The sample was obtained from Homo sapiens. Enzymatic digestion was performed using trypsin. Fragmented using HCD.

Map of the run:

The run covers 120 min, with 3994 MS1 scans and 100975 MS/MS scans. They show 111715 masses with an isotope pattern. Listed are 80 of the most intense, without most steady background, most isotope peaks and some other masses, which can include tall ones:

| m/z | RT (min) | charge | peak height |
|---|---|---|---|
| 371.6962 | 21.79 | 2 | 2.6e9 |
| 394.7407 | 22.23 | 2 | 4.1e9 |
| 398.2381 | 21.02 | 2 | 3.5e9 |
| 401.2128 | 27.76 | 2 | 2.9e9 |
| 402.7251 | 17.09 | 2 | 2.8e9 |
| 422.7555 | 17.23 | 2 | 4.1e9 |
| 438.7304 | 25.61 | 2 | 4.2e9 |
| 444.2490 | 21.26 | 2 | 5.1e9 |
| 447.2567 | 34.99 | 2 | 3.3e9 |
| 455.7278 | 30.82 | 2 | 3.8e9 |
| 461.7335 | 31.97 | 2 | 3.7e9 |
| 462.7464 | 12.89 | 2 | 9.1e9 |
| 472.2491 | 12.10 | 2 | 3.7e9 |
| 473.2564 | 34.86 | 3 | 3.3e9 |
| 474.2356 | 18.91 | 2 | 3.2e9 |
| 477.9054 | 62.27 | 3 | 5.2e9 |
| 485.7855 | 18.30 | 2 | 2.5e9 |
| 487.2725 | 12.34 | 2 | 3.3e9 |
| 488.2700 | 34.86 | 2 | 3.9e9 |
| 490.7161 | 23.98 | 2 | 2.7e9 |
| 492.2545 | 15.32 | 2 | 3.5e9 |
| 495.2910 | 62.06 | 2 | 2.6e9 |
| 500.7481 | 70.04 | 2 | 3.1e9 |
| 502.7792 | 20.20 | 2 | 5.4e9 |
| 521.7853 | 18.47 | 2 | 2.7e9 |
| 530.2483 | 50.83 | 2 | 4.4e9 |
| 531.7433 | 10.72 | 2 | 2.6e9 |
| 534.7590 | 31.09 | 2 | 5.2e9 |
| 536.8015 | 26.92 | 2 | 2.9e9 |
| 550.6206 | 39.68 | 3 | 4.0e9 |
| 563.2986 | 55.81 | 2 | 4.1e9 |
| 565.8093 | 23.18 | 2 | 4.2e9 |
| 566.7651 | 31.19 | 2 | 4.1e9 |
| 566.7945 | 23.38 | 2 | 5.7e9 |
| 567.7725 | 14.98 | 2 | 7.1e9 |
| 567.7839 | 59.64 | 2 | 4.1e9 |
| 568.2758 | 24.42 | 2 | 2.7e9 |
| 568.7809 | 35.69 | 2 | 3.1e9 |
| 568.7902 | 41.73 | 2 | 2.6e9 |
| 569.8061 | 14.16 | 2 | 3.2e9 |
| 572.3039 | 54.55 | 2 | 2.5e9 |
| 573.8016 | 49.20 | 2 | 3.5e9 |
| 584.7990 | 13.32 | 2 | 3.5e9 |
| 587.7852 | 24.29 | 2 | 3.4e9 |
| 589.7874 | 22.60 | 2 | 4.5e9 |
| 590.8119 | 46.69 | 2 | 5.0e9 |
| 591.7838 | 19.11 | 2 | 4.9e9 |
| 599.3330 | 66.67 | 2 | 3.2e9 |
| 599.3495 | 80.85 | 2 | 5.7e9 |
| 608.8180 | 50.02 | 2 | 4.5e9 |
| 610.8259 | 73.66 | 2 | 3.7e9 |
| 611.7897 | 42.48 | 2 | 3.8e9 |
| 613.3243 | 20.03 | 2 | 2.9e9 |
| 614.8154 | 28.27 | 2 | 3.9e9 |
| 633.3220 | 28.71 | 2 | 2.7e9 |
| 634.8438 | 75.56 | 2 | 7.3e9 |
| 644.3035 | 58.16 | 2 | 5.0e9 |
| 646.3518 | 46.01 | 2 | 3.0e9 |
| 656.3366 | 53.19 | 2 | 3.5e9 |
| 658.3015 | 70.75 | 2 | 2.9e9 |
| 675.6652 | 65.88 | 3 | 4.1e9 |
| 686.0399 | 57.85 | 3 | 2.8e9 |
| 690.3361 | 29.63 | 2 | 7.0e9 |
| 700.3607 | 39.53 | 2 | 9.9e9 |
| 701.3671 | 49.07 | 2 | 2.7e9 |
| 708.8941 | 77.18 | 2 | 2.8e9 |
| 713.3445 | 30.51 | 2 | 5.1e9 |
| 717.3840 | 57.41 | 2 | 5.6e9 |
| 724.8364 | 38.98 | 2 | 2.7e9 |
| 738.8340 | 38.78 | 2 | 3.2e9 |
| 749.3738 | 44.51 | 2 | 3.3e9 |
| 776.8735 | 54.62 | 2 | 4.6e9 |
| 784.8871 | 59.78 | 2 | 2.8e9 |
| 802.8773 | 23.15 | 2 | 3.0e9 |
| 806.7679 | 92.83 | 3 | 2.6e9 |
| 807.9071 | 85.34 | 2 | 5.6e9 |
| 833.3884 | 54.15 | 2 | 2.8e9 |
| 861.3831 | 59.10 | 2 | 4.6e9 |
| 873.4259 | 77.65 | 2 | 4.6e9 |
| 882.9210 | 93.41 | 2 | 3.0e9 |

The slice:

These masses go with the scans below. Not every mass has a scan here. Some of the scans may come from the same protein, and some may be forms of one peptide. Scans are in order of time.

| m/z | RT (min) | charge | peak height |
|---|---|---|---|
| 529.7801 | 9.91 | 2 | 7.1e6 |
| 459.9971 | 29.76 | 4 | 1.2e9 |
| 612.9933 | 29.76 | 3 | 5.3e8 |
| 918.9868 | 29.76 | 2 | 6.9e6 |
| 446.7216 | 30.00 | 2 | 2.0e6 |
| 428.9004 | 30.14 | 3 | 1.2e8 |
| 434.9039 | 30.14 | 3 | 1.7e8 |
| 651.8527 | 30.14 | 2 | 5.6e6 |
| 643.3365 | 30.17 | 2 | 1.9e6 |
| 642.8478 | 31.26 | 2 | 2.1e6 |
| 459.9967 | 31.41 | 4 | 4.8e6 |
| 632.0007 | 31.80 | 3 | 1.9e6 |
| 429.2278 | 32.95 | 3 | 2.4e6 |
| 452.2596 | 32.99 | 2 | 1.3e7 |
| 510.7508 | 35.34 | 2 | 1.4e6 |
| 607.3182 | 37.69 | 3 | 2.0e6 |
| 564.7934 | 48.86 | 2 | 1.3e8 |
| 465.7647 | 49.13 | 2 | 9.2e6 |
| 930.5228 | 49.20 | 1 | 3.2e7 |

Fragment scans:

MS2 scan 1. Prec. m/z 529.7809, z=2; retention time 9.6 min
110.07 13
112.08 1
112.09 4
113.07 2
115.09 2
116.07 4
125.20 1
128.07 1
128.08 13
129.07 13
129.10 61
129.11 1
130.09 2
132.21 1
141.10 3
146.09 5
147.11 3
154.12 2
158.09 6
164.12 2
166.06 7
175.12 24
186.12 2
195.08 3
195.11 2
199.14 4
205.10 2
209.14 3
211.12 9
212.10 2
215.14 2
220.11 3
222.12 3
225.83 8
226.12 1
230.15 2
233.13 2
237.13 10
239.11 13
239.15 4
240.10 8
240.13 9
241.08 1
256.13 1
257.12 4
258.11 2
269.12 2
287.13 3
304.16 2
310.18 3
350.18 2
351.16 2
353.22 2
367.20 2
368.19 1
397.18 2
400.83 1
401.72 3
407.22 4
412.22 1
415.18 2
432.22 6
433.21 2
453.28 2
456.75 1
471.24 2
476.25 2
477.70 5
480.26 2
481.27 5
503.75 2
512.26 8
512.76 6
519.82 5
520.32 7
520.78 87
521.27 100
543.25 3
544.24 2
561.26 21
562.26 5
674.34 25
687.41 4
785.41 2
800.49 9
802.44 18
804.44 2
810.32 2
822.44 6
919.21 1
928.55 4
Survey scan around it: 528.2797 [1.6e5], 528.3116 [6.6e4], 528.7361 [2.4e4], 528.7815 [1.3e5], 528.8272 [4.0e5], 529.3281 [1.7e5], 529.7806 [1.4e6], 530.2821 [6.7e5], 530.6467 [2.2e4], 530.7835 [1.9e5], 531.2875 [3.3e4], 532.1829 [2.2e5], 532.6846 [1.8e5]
Ion assignments: precursor-17(2+) (521.27), precursor-18(2+) (520.78), y5 (674.34), y1 (175.12), y4 (561.26), y6 (802.44), b2-18 (239.11), b2-17 (240.10), y1-17 (158.09), y3 (432.22), b4-17 (481.27), Imm-R-17 (112.09), b2 (257.12), y6(2+) (401.72), y4-18 (543.25), y2-17 (287.13), int. EQ (258.11), y6-17 (785.41), y2 (304.16), y4-17 (544.24), b3-18 (367.20), y7-18(2+) (456.75), b3-17 (368.19), Imm-R (129.11)
Candidate: QQKIEQER
Certainty: near certain
Source protein: SWI/SNF-related matrix-associated actin-dependent regulator of chromatin subfamily A member 4 (SMARCA4, P51532) (or a close relative)

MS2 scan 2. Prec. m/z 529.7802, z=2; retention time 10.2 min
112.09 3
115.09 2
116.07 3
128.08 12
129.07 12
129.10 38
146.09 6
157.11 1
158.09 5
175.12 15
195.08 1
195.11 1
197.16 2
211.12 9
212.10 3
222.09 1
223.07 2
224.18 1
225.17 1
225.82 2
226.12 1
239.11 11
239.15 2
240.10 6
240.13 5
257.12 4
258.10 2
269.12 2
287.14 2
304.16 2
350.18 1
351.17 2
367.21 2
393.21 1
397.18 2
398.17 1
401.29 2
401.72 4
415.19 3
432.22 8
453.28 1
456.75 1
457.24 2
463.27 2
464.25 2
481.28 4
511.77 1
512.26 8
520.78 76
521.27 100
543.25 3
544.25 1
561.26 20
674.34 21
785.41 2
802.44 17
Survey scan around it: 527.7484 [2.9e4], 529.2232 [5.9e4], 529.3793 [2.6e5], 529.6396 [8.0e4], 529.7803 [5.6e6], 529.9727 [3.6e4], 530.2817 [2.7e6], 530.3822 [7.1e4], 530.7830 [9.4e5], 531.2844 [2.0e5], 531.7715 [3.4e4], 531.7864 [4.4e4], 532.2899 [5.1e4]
The same precursor as scan 1. Recurring here: that scan's b2, y1, y2, y3, y4, y5, y6 and y6(2+).
Ion assignments: precursor-17(2+) (521.27), precursor-18(2+) (520.78), y5 (674.34), y4 (561.26), y6 (802.44), y1 (175.12), b2-18 (239.11), y3 (432.22), b2-17 (240.10), y1-17 (158.09), b4-17 (481.28), y6(2+) (401.72), b2 (257.12), Imm-R-17 (112.09), y4-18 (543.25), y3-17 (415.19), y2-17 (287.14), y2 (304.16), b3-18 (367.21), y7-17(2+) (457.24), y6-17 (785.41), y7-18(2+) (456.75), y6-17(2+) (393.21), y1-18 (157.11)
Candidate: QQKIEQER
Certainty: near certain
Source protein: SWI/SNF-related matrix-associated actin-dependent regulator of chromatin subfamily A member 4 (SMARCA4, P51532) (or a close relative)

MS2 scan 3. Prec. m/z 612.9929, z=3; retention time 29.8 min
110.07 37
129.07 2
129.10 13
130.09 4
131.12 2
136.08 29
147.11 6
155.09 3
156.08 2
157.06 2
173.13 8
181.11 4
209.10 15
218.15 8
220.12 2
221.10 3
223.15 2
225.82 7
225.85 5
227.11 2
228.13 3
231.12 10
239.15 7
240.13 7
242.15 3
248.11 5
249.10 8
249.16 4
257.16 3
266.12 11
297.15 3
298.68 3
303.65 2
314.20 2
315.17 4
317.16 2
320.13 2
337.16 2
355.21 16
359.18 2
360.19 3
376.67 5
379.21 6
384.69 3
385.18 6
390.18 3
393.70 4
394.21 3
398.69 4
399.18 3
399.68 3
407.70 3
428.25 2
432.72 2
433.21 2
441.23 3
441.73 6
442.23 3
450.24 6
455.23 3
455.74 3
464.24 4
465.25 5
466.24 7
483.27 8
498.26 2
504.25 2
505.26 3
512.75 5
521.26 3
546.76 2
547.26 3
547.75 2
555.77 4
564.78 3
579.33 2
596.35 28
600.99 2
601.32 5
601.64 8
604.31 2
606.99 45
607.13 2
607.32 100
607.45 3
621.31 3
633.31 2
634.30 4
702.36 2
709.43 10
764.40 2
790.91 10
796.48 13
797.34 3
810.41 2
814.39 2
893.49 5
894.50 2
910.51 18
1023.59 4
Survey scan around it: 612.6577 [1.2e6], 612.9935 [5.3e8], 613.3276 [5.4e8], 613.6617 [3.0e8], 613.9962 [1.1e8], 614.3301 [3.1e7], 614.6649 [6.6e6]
Ion assignments: precursor-17(3+) (607.32), precursor-18(3+) (606.99), Imm-H (110.07), Imm-Y (136.08), y5 (596.35), y8 (910.51), y3 (355.21), int. HA (209.10), y1-18 (129.10), y7 (796.48), int. HQ (266.12), y13(2+) (790.91), y6 (709.43), y4 (483.27), y2 (218.15), y4-17 (466.24), b2-18 (239.15), b2-17 (240.13), y1 (147.11), int. LQH (379.21), int. LQHA (450.24), b8-17(2+) (512.75), y8-17 (893.49), int. LNS (315.17), b9-18(2+) (555.77), b7(2+) (464.24), b6-18(2+) (398.69), b5-17 (634.30), y9 (1023.59), int. HA-28 (181.11), y1-17 (130.09), b7-18(2+) (455.23), b6-17(2+) (399.18), b4-17 (505.26), b3 (394.21), int. LN (228.13), b9(2+) (564.78), y5(2+) (298.68), int. LNS-18 (297.15), b6(2+) (407.70), b2 (257.16), b8(2+) (521.26), int. LQ (242.15), b10(2+) (621.31), b5-18(2+) (317.16), y5-17 (579.33), int. LNSI (428.25), b5-18 (633.31), b6 (814.39), b13(2+) (810.41)
Candidate: QKHQEYLNSILQHAK
Certainty: near certain
Source protein: SWI/SNF-related matrix-associated actin-dependent regulator of chromatin subfamily A member 4 (SMARCA4, P51532) (or a close relative)

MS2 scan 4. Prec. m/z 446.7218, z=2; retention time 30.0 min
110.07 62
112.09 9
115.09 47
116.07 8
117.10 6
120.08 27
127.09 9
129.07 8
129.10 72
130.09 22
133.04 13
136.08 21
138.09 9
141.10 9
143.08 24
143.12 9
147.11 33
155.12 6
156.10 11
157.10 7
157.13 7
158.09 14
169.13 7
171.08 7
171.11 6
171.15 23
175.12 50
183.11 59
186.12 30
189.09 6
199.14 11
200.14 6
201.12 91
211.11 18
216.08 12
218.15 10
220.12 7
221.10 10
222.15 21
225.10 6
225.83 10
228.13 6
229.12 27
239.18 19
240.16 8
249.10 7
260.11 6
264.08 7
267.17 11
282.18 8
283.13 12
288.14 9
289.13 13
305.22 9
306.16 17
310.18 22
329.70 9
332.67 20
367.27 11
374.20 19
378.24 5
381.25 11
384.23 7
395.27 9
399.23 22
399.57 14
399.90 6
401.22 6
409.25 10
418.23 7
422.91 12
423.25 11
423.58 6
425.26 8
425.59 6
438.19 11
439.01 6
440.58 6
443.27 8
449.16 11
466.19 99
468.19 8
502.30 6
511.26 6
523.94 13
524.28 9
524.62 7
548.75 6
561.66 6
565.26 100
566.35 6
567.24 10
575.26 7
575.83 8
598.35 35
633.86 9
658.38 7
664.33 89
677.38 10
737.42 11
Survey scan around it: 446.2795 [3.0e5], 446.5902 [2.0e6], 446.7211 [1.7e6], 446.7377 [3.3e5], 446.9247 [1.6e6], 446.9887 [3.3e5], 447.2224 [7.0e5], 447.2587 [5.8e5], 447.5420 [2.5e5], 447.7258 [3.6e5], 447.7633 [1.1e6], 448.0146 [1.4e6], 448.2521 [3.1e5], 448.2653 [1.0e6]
Ion assignments: y4 (565.26), y3 (466.19), a2 (201.12), y5 (664.33), y1 (175.12), b2 (229.12), b3-18 (310.18), y5(2+) (332.67), b2-18 (211.11), y2 (306.16), y1-17 (158.09), Imm-C(cam) (133.04), y2-17 (289.13), y4(2+) (283.13), y3-17 (449.16), b4-18 (409.25), Imm-R-17 (112.09)
Candidate: EVVVC[+57.0215]MR
Certainty: near certain
Source protein: SWI/SNF-related matrix-associated actin-dependent regulator of chromatin subfamily A member 4 (SMARCA4, P51532)

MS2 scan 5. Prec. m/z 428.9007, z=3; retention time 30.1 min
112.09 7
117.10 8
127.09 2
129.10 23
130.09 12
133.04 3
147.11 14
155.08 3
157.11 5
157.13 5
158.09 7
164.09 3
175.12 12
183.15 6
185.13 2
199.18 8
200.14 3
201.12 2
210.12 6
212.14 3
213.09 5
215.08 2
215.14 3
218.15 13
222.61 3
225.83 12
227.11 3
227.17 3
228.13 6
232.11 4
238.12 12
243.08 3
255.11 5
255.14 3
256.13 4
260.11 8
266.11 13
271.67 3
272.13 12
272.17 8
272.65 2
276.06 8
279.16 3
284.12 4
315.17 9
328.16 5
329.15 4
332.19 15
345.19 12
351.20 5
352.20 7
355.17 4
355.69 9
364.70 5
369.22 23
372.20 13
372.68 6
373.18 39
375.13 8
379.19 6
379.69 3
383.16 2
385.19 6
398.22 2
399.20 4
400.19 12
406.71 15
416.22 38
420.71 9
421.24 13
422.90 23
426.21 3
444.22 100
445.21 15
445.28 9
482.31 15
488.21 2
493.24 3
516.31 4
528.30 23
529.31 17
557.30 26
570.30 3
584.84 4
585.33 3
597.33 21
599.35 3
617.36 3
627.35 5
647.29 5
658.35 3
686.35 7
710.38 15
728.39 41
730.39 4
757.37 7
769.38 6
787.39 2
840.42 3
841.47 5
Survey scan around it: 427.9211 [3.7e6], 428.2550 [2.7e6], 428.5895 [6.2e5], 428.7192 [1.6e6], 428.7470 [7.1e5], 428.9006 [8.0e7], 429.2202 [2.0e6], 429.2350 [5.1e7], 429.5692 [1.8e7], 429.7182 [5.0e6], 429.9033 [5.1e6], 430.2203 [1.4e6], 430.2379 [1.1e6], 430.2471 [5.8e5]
Ion assignments: b4 (444.22), y7 (728.39), b3 (373.18), a4 (416.22), b5 (557.30), precursor-18(3+) (422.90), y1-18 (129.10), a5 (529.31), y7-18 (710.38), y3 (332.19), y1 (147.11), y8(2+) (421.24), int. ET[-18.0106]A-18 (266.11), y2 (218.15), y1-17 (130.09), b2 (272.13), a3 (345.19), y4 (445.28), b8(2+) (420.71), y3-17 (315.17), y7-18(2+) (355.69), Imm-R-17 (112.09), b6 (686.35), b7(2+) (385.19), int. LN (228.13), b7 (769.38), y7(2+) (364.70), int. ET[-18.0106] (213.09), y8 (841.47), int. AL-28 (157.13), b2-17 (255.11), b3-18 (355.17), y5 (516.31), int. ET[-18.0106]A (284.12), y2-18 (200.14), y6 (599.35), int. T[-18.0106]A (155.08), b4(2+) (222.61), b5(2+) (279.16), b8 (840.42), b4-18 (426.21), a6 (658.35), int. T[-18.0106]A-28 (127.09), int. AL (185.13), y2-17 (201.12)
Candidate: RDTALET[-18.0106]ALNAK
Certainty: likely
Also possible: RDTALE[-18.0106]TALNAK - long shot
The doubt is over which residue is modified.
Source protein: SWI/SNF-related matrix-associated actin-dependent regulator of chromatin subfamily A member 4 (SMARCA4, P51532)

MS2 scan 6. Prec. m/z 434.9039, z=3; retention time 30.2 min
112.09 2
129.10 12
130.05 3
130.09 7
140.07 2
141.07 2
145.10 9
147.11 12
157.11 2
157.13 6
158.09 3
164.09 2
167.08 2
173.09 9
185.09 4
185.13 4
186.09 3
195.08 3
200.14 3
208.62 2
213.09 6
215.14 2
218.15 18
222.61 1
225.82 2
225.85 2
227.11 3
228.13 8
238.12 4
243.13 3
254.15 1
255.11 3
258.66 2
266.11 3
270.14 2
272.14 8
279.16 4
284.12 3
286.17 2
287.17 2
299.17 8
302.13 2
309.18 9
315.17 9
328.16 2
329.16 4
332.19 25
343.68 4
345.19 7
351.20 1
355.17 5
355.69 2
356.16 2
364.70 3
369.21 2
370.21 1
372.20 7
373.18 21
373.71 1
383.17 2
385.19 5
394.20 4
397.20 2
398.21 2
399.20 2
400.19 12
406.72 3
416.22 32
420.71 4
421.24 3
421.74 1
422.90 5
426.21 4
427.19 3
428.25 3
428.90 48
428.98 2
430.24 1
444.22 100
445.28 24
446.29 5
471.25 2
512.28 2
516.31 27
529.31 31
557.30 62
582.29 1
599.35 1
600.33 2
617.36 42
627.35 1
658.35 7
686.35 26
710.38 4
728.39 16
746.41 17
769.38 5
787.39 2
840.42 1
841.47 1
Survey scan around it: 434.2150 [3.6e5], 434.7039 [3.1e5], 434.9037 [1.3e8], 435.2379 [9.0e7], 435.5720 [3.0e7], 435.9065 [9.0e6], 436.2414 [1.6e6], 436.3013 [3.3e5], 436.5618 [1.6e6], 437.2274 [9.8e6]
Ion assignments: b4 (444.22), b5 (557.30), precursor-18(3+) (428.90), y6 (617.36), a4 (416.22), a5 (529.31), y5 (516.31), b6 (686.35), y3 (332.19), y4 (445.28), b3 (373.18), y2 (218.15), y7 (746.41), y7-18 (728.39), y1-18 (129.10), y1 (147.11), int. TA (173.09), y6(2+) (309.18), y3-17 (315.17), int. TA-28 (145.10), int. LN (228.13), int. ALN (299.17), b2 (272.14), a6 (658.35), a3 (345.19), y1-17 (130.09), int. AL-28 (157.13), b3-18 (355.17), b7-18(2+) (385.19), b7-18 (769.38), b7(2+) (394.20), b5(2+) (279.16), b6(2+) (343.68), int. AL (185.13), b8-18(2+) (420.71), b4-18 (426.21), b2-17 (255.11), y4-17 (428.25), int. ETA-18 (284.12), int. LE (243.13), y2-18 (200.14), y8-18(2+) (421.24), b4-17 (427.19), int. NA (186.09), y7-18(2+) (364.70), int. NA-28 (158.09), b7 (787.39), Imm-R-17 (112.09), int. TAL (286.17), y5(2+) (258.66), y6-17 (600.33), b3-17 (356.16), int. LE-28 (215.14), int. ETA (302.13), y6-18 (599.35), y7(2+) (373.71), y8-18 (841.47), y8(2+) (430.24), b8-18 (840.42), int. ALNA (370.21), b4(2+) (222.61)
Candidate: RDTALETALNAK
Certainty: near certain
Source protein: SWI/SNF-related matrix-associated actin-dependent regulator of chromatin subfamily A member 4 (SMARCA4, P51532)

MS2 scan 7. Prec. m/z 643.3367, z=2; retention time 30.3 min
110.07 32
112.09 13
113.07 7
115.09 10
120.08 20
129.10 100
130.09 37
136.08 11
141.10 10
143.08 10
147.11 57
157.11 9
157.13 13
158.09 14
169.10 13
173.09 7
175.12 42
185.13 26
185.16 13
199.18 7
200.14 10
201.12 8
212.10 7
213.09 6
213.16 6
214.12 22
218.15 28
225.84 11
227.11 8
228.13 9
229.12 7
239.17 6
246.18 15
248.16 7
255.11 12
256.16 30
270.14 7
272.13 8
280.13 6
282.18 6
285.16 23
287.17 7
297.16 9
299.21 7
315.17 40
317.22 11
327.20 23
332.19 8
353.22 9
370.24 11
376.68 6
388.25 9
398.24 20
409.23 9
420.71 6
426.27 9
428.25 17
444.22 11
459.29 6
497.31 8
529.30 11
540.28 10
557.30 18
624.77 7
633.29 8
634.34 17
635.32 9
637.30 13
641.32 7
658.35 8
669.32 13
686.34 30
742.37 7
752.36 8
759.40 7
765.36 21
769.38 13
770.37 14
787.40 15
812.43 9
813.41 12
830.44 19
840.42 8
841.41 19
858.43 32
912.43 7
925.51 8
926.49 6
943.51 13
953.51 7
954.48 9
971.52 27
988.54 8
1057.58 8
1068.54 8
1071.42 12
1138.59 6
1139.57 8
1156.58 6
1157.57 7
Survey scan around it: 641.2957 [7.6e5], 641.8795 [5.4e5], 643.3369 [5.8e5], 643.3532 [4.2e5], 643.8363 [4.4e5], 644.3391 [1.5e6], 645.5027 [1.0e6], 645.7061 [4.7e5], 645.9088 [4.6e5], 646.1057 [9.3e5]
Relative to scan 6, this peptide measures about 17.03 Da lighter. Shared peaks include that scan's b2, b4, b5, b6, b7, y1 and y2. Moved by the same mass: scan 6's y3 to 315.17, y4 to 428.25.
Ion assignments: y1-18 (129.10), y1 (147.11), y3 (315.17), y1-17 (130.09), b8 (858.43), b6 (686.34), y2 (218.15), b9 (971.52), a8 (830.44), b8-17 (841.41), b5 (557.30), precursor-18(2+) (634.34), y4 (428.25), b7 (787.40), b7-17 (770.37), b6-17 (669.32), b7-18 (769.38), Imm-R-17 (112.09), b2-17 (255.11), b4 (444.22), y2-18 (200.14), b5-17 (540.28), y3-18 (297.16), b9-17 (954.48), b10 (1068.54), b2 (272.13), b11 (1139.57), a6 (658.35), y2-17 (201.12), b8-18 (840.42), b9-18 (953.51), a7 (759.40), b8-18(2+) (420.71)
Candidate: RDTALETALN[-17.0265]AK
Certainty: likely
Source protein: SWI/SNF-related matrix-associated actin-dependent regulator of chromatin subfamily A member 4 (SMARCA4, P51532), if the peptide is right

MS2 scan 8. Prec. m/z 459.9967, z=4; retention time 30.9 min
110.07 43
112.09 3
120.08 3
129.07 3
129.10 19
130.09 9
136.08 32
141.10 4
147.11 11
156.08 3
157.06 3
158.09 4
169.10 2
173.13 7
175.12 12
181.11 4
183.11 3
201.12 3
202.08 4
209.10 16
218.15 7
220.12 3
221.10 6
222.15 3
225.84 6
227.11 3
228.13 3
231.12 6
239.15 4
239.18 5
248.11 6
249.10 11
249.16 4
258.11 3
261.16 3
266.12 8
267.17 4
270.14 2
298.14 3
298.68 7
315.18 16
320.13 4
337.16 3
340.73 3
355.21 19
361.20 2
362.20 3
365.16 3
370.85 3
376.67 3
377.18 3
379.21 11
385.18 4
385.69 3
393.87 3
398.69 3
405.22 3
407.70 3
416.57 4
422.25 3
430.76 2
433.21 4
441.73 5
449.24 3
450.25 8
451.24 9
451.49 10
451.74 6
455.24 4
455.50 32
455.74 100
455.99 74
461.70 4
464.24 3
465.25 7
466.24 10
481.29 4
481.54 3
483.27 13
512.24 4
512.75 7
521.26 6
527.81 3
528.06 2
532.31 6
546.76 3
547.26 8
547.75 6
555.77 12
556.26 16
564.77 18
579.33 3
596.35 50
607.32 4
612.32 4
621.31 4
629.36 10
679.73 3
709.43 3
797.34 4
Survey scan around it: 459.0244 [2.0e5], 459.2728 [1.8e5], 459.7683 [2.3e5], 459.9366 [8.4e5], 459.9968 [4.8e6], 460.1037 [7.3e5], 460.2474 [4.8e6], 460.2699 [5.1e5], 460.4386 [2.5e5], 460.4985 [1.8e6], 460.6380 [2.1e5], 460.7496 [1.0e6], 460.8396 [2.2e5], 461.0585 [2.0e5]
Same neutral mass as scan 3, in a different charge state. The peaks in common include that scan's b10(2+), y1, y2, y3, y4, y5, y5(2+) and y6.
Ion assignments: precursor-17(4+) (455.74), precursor-17(4+)+i (455.99), y5 (596.35), Imm-H (110.07), precursor-18(4+) (455.50), Imm-Y (136.08), y1-18 (129.10), y3 (355.21), b9(2+) (564.77), int. HA (209.10), b9-17(2+) (556.26), y4 (483.27), b9-18(2+) (555.77), y1 (147.11), int. LQH (379.21), y4-17 (466.24), y1-17 (130.09), int. LQHA (450.25), int. HQ (266.12), y2 (218.15), y4-18 (465.25), b8-17(2+) (512.75), y5(2+) (298.68), b8(2+) (521.26), int. HA-28 (181.11), b7-18(2+) (455.24), b2-18 (239.15), b10-18(2+) (612.32), int. NS (202.08), b10(2+) (621.31), y2-17 (201.12), b7(2+) (464.24), y6 (709.43), b6-18(2+) (398.69), b2-18(2+) (120.08), int. LN (228.13), int. QE (258.11), int. QHA (337.16), b6(2+) (407.70)
Candidate: QKHQEYLNSILQHAK
Certainty: very likely
Source protein: SWI/SNF-related matrix-associated actin-dependent regulator of chromatin subfamily A member 4 (SMARCA4, P51532) (or a close relative)

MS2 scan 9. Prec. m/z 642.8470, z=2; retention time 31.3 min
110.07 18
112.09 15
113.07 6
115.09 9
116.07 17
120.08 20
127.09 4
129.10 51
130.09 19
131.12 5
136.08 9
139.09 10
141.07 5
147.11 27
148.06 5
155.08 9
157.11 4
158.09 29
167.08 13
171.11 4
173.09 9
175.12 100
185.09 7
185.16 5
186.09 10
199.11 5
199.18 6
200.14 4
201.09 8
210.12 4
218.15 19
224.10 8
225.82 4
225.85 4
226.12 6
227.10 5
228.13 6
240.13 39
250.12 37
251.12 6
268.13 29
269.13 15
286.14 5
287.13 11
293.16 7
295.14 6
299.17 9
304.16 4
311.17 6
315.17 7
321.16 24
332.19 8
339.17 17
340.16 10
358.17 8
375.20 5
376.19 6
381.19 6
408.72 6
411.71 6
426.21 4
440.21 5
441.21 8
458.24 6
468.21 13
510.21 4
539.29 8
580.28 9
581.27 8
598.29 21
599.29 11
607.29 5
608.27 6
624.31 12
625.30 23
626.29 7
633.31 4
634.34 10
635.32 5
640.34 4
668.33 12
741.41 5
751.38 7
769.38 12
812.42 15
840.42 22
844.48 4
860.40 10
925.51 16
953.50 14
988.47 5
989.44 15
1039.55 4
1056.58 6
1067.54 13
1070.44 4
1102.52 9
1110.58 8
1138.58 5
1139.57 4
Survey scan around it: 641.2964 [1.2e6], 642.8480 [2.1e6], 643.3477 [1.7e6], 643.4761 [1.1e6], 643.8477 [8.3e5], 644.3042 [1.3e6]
Ion assignments: y1-18 (129.10), y1 (147.11), b8 (840.42), y2 (218.15), y1-17 (130.09), a9 (925.51), Imm-R-17 (112.09), a8 (812.42), b9 (953.50), b10 (1067.54), b7 (769.38), b6 (668.33), precursor-17(2+) (634.34), y3 (332.19), b5 (539.29), y11-18 (1110.58), b7-18 (751.38), y3-17 (315.17), b7-18(2+) (376.19), b8-18(2+) (411.71), b11 (1138.58), y2-18 (200.14), a10 (1039.55), b4 (426.21), a6 (640.34)
Candidate: RD[-18.0106]TALETALNAK
Certainty: toss-up
Also possible: RDT[-18.0106]ALETALNAK - toss-up
The doubt is over which residue is modified.
Source protein: SWI/SNF-related matrix-associated actin-dependent regulator of chromatin subfamily A member 4 (SMARCA4, P51532)

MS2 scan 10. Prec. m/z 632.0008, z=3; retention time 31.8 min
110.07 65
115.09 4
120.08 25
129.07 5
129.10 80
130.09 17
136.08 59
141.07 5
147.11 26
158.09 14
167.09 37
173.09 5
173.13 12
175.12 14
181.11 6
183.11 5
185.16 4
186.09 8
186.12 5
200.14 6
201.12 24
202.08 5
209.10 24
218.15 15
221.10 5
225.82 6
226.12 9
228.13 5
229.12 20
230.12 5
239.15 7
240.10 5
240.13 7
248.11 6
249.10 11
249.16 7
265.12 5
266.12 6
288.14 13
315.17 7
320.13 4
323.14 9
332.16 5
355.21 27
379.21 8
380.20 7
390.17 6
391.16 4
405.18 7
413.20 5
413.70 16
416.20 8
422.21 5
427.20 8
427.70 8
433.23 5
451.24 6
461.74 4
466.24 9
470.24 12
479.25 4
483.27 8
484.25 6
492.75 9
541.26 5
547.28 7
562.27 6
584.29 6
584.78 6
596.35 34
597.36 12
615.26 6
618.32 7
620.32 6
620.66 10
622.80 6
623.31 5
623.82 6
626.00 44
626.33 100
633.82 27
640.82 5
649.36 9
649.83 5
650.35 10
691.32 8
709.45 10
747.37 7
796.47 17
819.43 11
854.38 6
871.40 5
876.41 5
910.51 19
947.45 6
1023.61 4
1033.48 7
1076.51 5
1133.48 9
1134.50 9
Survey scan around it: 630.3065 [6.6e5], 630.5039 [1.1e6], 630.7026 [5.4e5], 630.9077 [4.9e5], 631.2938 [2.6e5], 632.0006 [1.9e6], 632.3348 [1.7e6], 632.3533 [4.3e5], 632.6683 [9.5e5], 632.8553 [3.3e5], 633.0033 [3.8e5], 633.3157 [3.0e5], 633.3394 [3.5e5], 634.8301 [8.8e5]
Relative to scan 8, the neutral mass is about 57.02 Da heavier. Recurring here: scan 8's y1, y2, y3, y4 and y5. Shifted by that mass, divided by the ion's charge: that scan's b7(2+) to 492.75, b10(2+) to 649.83.
Ion assignments: precursor-17(3+) (626.33), y1-18 (129.10), Imm-H (110.07), Imm-Y (136.08), precursor-18(3+) (626.00), y5 (596.35), y3 (355.21), y1 (147.11), b2-18(2+) (120.08), int. HA (209.10), y2-17 (201.12), y8 (910.51), y1-17 (130.09), y7 (796.47), y2 (218.15), y13(2+) (819.43), y4-17 (466.24), b7(2+) (492.75), y4 (483.27), b6-18(2+) (427.20), int. LQH (379.21), b5-17 (691.32), b6-17(2+) (427.70), b2-18 (239.15), int. LNS (315.17), b2-17 (240.13), b6-17 (854.38), int. QH (266.12), b3 (451.24), int. HA-28 (181.11), y2-18 (200.14), b9-17(2+) (584.78), b10-18(2+) (640.82), int. NS (202.08), b10(2+) (649.83), b8-17(2+) (541.26), b3-18 (433.23), int. LN (228.13), b6 (871.40)
Candidate: QKH[+57.0215]QEYLNSILQHAK
Certainty: likely
Source protein: SWI/SNF-related matrix-associated actin-dependent regulator of chromatin subfamily A member 4 (SMARCA4, P51532) (or a close relative), if the peptide is right

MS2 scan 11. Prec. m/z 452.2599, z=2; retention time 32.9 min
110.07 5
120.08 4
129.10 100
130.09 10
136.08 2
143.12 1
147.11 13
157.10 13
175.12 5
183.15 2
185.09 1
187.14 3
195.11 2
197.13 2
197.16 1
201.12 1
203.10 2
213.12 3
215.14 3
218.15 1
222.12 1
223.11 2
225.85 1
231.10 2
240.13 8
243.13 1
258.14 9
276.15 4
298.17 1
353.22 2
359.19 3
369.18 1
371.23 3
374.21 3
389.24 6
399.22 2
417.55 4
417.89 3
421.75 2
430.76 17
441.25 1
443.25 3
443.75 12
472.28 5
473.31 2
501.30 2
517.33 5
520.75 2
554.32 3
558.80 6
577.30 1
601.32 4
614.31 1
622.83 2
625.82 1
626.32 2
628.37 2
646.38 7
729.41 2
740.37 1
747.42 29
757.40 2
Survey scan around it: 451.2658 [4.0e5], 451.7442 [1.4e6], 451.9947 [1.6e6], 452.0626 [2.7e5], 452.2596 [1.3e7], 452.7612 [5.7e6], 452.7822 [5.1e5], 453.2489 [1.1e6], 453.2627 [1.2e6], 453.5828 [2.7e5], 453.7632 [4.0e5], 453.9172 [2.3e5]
Ion assignments: a1 (129.10), y6 (747.42), y1 (147.11), b1 (157.10), precursor-17(2+) (443.75), y1-17 (130.09), b2 (258.14), b2-18 (240.13), y5 (646.38), y3 (389.24), int. TEKL (472.28), y4 (517.33), y2 (276.15), y3-18 (371.23), y6(2+) (374.21), int. LE-28 (215.14), a3 (359.19), precursor-18(2+) (443.25), b5 (628.37), int. TE (231.10), int. TE-28 (203.10), y6-18 (729.41), b3-18 (369.18), int. LE (243.13)
Candidate: [+43.0058]-ITEKLEK
Certainty: very likely
Source protein: SWI/SNF-related matrix-associated actin-dependent regulator of chromatin subfamily A member 4 (SMARCA4, P51532)

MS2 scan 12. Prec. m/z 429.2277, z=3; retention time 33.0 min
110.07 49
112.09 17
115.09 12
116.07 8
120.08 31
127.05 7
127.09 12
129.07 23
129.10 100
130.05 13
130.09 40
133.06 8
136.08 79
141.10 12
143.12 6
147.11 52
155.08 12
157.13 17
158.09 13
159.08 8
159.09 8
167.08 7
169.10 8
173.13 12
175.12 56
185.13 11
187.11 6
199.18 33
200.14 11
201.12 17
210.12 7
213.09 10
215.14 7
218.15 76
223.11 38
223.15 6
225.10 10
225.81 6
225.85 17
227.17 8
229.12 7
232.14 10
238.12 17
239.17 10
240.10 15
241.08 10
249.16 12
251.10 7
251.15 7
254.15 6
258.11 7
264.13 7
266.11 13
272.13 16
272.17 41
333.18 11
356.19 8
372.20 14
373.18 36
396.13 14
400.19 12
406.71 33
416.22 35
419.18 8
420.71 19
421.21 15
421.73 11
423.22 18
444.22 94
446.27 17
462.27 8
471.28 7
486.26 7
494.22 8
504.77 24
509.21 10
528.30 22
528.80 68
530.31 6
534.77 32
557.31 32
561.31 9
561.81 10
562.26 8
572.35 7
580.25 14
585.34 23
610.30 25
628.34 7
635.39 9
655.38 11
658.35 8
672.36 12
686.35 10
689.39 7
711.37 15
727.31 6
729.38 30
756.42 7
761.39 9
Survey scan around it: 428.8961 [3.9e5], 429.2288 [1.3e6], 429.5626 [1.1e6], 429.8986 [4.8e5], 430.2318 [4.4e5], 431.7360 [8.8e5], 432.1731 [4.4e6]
Against scan 6, this peptide measures about 17.03 Da lighter. Recurring here: that scan's b2, b3, b4, b5, b6, y1 and y2. Shifted by that mass: that scan's y7 to 729.38.
Ion assignments: y1-18 (129.10), b4 (444.22), y2 (218.15), y1 (147.11), y1-17 (130.09), b3 (373.18), a4 (416.22), b5 (557.31), b10(2+) (534.77), y7 (729.38), b8-18(2+) (420.71), precursor-18(3+) (423.22), y2-17 (201.12), Imm-R-17 (112.09), b2 (272.13), y7-18 (711.37), b8-17(2+) (421.21), y2-18 (200.14), b6 (686.35), y7-18(2+) (356.19), a6 (658.35), b9(2+) (486.26)
Candidate: RDTALETALN[-17.0265]AK
Certainty: very likely
Source protein: SWI/SNF-related matrix-associated actin-dependent regulator of chromatin subfamily A member 4 (SMARCA4, P51532)

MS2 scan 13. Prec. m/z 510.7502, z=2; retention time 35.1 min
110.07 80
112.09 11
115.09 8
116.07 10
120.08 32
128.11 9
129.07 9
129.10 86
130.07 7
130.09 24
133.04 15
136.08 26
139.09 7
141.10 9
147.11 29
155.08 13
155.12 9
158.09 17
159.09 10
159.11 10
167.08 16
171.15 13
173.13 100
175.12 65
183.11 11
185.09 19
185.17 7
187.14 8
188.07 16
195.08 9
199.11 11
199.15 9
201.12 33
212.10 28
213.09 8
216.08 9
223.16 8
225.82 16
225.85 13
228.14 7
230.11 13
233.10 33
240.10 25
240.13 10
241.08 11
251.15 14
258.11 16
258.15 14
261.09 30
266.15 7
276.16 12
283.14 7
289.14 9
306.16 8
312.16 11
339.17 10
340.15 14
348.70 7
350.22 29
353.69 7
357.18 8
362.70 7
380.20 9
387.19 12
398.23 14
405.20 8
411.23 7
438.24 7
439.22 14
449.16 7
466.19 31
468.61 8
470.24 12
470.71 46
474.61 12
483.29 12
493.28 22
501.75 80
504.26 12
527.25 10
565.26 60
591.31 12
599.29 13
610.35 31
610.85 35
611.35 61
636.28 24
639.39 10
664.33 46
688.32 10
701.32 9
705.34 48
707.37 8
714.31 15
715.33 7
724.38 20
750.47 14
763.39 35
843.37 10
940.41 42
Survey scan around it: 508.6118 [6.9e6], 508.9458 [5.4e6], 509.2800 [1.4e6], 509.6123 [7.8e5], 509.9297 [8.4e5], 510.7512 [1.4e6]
Compared with scan 4, the neutral mass is about 128.06 Da heavier. The peaks in common include that scan's y1, y2, y3, y4 and y5. Shifted by that mass: scan 4's b2 to 357.18 (b3 here).
Ion assignments: precursor-18(2+) (501.75), y1 (175.12), y4 (565.26), y5 (664.33), y6 (763.39), y3 (466.19), b2-18 (240.10), y1-17 (158.09), b2 (258.11), Imm-C(cam) (133.04), b4-17 (439.22), a2 (230.11), b2-17 (241.08), Imm-R-17 (112.09), y2-17 (289.14), b3 (357.18), y2 (306.16), b4-18 (438.24), y3-17 (449.16)
Candidate: QEVVVC[+57.0215]MR
Certainty: near certain
Source protein: SWI/SNF-related matrix-associated actin-dependent regulator of chromatin subfamily A member 4 (SMARCA4, P51532)

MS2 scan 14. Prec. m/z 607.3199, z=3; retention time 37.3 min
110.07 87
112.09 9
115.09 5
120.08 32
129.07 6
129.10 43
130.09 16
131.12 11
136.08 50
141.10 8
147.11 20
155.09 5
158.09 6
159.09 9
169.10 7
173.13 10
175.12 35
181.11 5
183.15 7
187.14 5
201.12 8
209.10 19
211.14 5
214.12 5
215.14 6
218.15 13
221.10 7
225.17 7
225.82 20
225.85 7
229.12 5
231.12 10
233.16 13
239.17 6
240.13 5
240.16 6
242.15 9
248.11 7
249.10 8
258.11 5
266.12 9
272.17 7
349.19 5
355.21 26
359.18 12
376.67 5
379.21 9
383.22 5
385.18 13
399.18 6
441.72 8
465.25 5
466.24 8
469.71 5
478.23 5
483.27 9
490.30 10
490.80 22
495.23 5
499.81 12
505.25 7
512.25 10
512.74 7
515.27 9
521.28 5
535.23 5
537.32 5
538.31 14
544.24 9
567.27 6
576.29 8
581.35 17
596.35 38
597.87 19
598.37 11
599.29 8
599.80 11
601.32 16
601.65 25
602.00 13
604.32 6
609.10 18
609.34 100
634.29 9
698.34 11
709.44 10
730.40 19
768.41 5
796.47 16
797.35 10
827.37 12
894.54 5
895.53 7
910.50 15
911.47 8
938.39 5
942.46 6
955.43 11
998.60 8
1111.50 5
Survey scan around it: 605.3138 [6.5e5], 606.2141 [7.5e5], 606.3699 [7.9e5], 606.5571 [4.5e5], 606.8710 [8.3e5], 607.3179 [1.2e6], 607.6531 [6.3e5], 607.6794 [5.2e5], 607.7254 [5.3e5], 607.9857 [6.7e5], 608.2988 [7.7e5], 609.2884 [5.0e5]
Relative to scan 3, this peptide measures about 17.02 Da lighter. Shared peaks include that scan's y1, y2, y3, y4, y5, y6, y7 and y8. Shifted by that mass, divided by the ion's charge: scan 3's b6(2+) to 399.18, b8(2+) to 512.74.
Ion assignments: Imm-H (110.07), Imm-Y (136.08), y1-18 (129.10), y5 (596.35), y3 (355.21), precursor-17(3+) (601.65), y1 (147.11), y1-17 (130.09), y7 (796.47), precursor-18(3+) (601.32), y8 (910.50), y2 (218.15), b3-18 (359.18), y6 (709.44), b6 (797.35), int. LQH (379.21), y4 (483.27), b5 (634.29), y4-17 (466.24), y2-17 (201.12), b4 (505.25), b8(2+) (512.74), b6(2+) (399.18), int. YLNS (478.23), a3 (349.19), b2 (240.13), b9 (1111.50), y4-18 (465.25)
Candidate: [-17.0265]-QKHQEYLNSILQHAK
Certainty: near certain
Source protein: SWI/SNF-related matrix-associated actin-dependent regulator of chromatin subfamily A member 4 (SMARCA4, P51532) (or a close relative)

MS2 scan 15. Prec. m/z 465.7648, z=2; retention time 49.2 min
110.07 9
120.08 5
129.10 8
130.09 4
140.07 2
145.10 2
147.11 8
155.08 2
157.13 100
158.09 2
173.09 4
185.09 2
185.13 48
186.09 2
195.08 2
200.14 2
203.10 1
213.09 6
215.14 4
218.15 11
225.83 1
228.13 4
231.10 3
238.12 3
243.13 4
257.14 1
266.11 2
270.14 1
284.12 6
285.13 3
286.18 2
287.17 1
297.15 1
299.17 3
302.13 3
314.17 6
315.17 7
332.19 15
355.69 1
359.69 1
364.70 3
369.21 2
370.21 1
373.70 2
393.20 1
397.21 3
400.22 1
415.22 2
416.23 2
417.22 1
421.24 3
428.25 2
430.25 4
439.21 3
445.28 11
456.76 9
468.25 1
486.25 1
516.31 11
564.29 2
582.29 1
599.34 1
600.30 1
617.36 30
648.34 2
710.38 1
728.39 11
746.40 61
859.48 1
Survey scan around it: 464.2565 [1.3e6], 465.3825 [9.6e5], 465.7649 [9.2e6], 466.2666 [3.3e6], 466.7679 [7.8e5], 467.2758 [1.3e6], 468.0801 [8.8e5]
Compared with scan 6, this peptide measures about 372.17 Da lighter. Shared peaks include that scan's y2, y3, y4, y5, y6, y7, y7(2+) and y8(2+). Moved by the same mass: that scan's b5 to 185.13 (b2 here), b6 to 314.17 (b3 here), b7 to 415.22 (b4 here).
Ion assignments: a2 (157.13), y7 (746.40), b2 (185.13), y6 (617.36), y3 (332.19), y7-18 (728.39), y2 (218.15), y4 (445.28), y5 (516.31), precursor-18(2+) (456.76), y1 (147.11), y1-18 (129.10), y3-17 (315.17), int. ET-18 (213.09), b3 (314.17), int. ETA-18 (284.12), int. LN (228.13), y1-17 (130.09), int. TA (173.09), int. LE (243.13), y8(2+) (430.25), int. LE-28 (215.14), int. ETA (302.13), y7-18(2+) (364.70), int. ALN (299.17), y8-18(2+) (421.24), int. ET (231.10), b4-18 (397.21), b4 (415.22), int. TA-28 (145.10), y7(2+) (373.70), int. NA-28 (158.09), y2-18 (200.14), y4-17 (428.25), a3 (286.18), int. NA (186.09), int. TA-18 (155.08), b5 (486.25), int. ALNA (370.21), y8 (859.48), int. ET-28 (203.10), b5-18 (468.25), b6 (599.34), int. TALN (400.22)
Candidate: ALETALNAK
Certainty: near certain
Source protein: SWI/SNF-related matrix-associated actin-dependent regulator of chromatin subfamily A member 4 (SMARCA4, P51532)

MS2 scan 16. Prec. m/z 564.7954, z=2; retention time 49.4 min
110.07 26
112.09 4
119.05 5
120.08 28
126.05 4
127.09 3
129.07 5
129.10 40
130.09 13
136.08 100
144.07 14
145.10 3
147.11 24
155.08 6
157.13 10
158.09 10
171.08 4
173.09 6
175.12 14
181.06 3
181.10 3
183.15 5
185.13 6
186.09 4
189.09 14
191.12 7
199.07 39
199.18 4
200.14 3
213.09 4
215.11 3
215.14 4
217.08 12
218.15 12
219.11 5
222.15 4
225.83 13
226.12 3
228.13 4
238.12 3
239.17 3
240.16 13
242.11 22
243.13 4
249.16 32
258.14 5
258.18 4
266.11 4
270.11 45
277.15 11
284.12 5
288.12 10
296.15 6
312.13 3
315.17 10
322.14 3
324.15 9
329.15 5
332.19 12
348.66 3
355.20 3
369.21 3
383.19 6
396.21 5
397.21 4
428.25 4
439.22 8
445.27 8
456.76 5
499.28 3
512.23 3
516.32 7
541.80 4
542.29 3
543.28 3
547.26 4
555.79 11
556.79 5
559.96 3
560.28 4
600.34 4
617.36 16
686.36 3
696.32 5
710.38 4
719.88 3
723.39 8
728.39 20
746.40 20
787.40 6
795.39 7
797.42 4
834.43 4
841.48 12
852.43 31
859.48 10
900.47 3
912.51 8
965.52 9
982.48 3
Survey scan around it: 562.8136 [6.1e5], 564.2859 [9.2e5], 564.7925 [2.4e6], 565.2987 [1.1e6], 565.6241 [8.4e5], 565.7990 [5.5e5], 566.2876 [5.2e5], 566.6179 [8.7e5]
Relative to scan 6, this peptide measures about 174.11 Da lighter. The peaks in common include that scan's y1, y2, y3, y4, y5 and y6. Moved by the same mass: scan 6's b6 to 512.23 (b5 here).
Ion assignments: b3-18 (270.11), y1-18 (129.10), b2-18 (199.07), y1 (147.11), y7 (728.39), y6 (617.36), a2 (189.09), y1-17 (130.09), b2 (217.08), y2 (218.15), y8 (841.48), y3 (332.19), precursor-18(2+) (555.79), b3 (288.12), y3-17 (315.17), y9 (912.51), y4 (445.27), y5 (516.32), b4-18 (383.19), y9(2+) (456.76), int. E[-18.0106]TA (284.12), int. TALE[-18.0106] (397.21), y4-17 (428.25), int. E[-18.0106]TA-18 (266.11), y6-17 (600.34), y7-18 (710.38), b5 (512.23), b10 (982.48), y2-18 (200.14)
Candidate: DTALE[-18.0106]TALNAK
Certainty: likely
Source protein: SWI/SNF-related matrix-associated actin-dependent regulator of chromatin subfamily A member 4 (SMARCA4, P51532), if the peptide is right

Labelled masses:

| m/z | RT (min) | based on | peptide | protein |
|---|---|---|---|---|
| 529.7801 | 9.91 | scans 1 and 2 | QQKIEQER | SMARCA4 (or a close relative) |
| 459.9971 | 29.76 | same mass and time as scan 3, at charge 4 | QKHQEYLNSILQHAK | SMARCA4 (or a close relative) |
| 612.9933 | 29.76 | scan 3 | QKHQEYLNSILQHAK | SMARCA4 (or a close relative) |
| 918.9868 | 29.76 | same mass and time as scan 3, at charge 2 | QKHQEYLNSILQHAK | SMARCA4 (or a close relative) |
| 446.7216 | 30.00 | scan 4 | EVVVC[+57.0215]MR | SMARCA4 |
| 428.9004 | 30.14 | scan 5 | RDTALET[-18.0106]ALNAK (site uncertain) | SMARCA4 |
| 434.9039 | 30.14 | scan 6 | RDTALETALNAK | SMARCA4 |
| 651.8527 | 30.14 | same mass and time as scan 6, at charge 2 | RDTALETALNAK | SMARCA4 |
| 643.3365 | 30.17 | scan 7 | RDTALETALN[-17.0265]AK (uncertain) | SMARCA4, if the peptide is right |
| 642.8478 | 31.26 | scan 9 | RD[-18.0106]TALETALNAK (site uncertain) | SMARCA4 |
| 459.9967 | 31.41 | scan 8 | QKHQEYLNSILQHAK | SMARCA4 (or a close relative) |
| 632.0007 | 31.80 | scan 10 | QKH[+57.0215]QEYLNSILQHAK (uncertain) | SMARCA4 (or a close relative), if the peptide is right |
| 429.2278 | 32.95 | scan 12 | RDTALETALN[-17.0265]AK | SMARCA4 |
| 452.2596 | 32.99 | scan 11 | [+43.0058]-ITEKLEK | SMARCA4 |
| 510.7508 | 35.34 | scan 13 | QEVVVC[+57.0215]MR | SMARCA4 |
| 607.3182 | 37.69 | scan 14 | [-17.0265]-QKHQEYLNSILQHAK | SMARCA4 (or a close relative) |
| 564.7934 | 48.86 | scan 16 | DTALE[-18.0106]TALNAK (uncertain) | SMARCA4, if the peptide is right |
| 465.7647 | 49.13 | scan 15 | ALETALNAK | SMARCA4 |
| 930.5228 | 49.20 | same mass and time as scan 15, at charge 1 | ALETALNAK | SMARCA4 |

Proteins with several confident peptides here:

- Scans 1, 2, 3, 4, 5, 6, 8, 9, 11, 12, 13, 14 and 15: 7 peptides of SWI/SNF-related matrix-associated actin-dependent regulator of chromatin subfamily A member 4 (SMARCA4, P51532). These scans cover residues 418-437, 452-466 and 470-484 of its 1647 residues. 2 of the peptides could also come from a close relative. Scans 7, 10 and 16 may belong here too.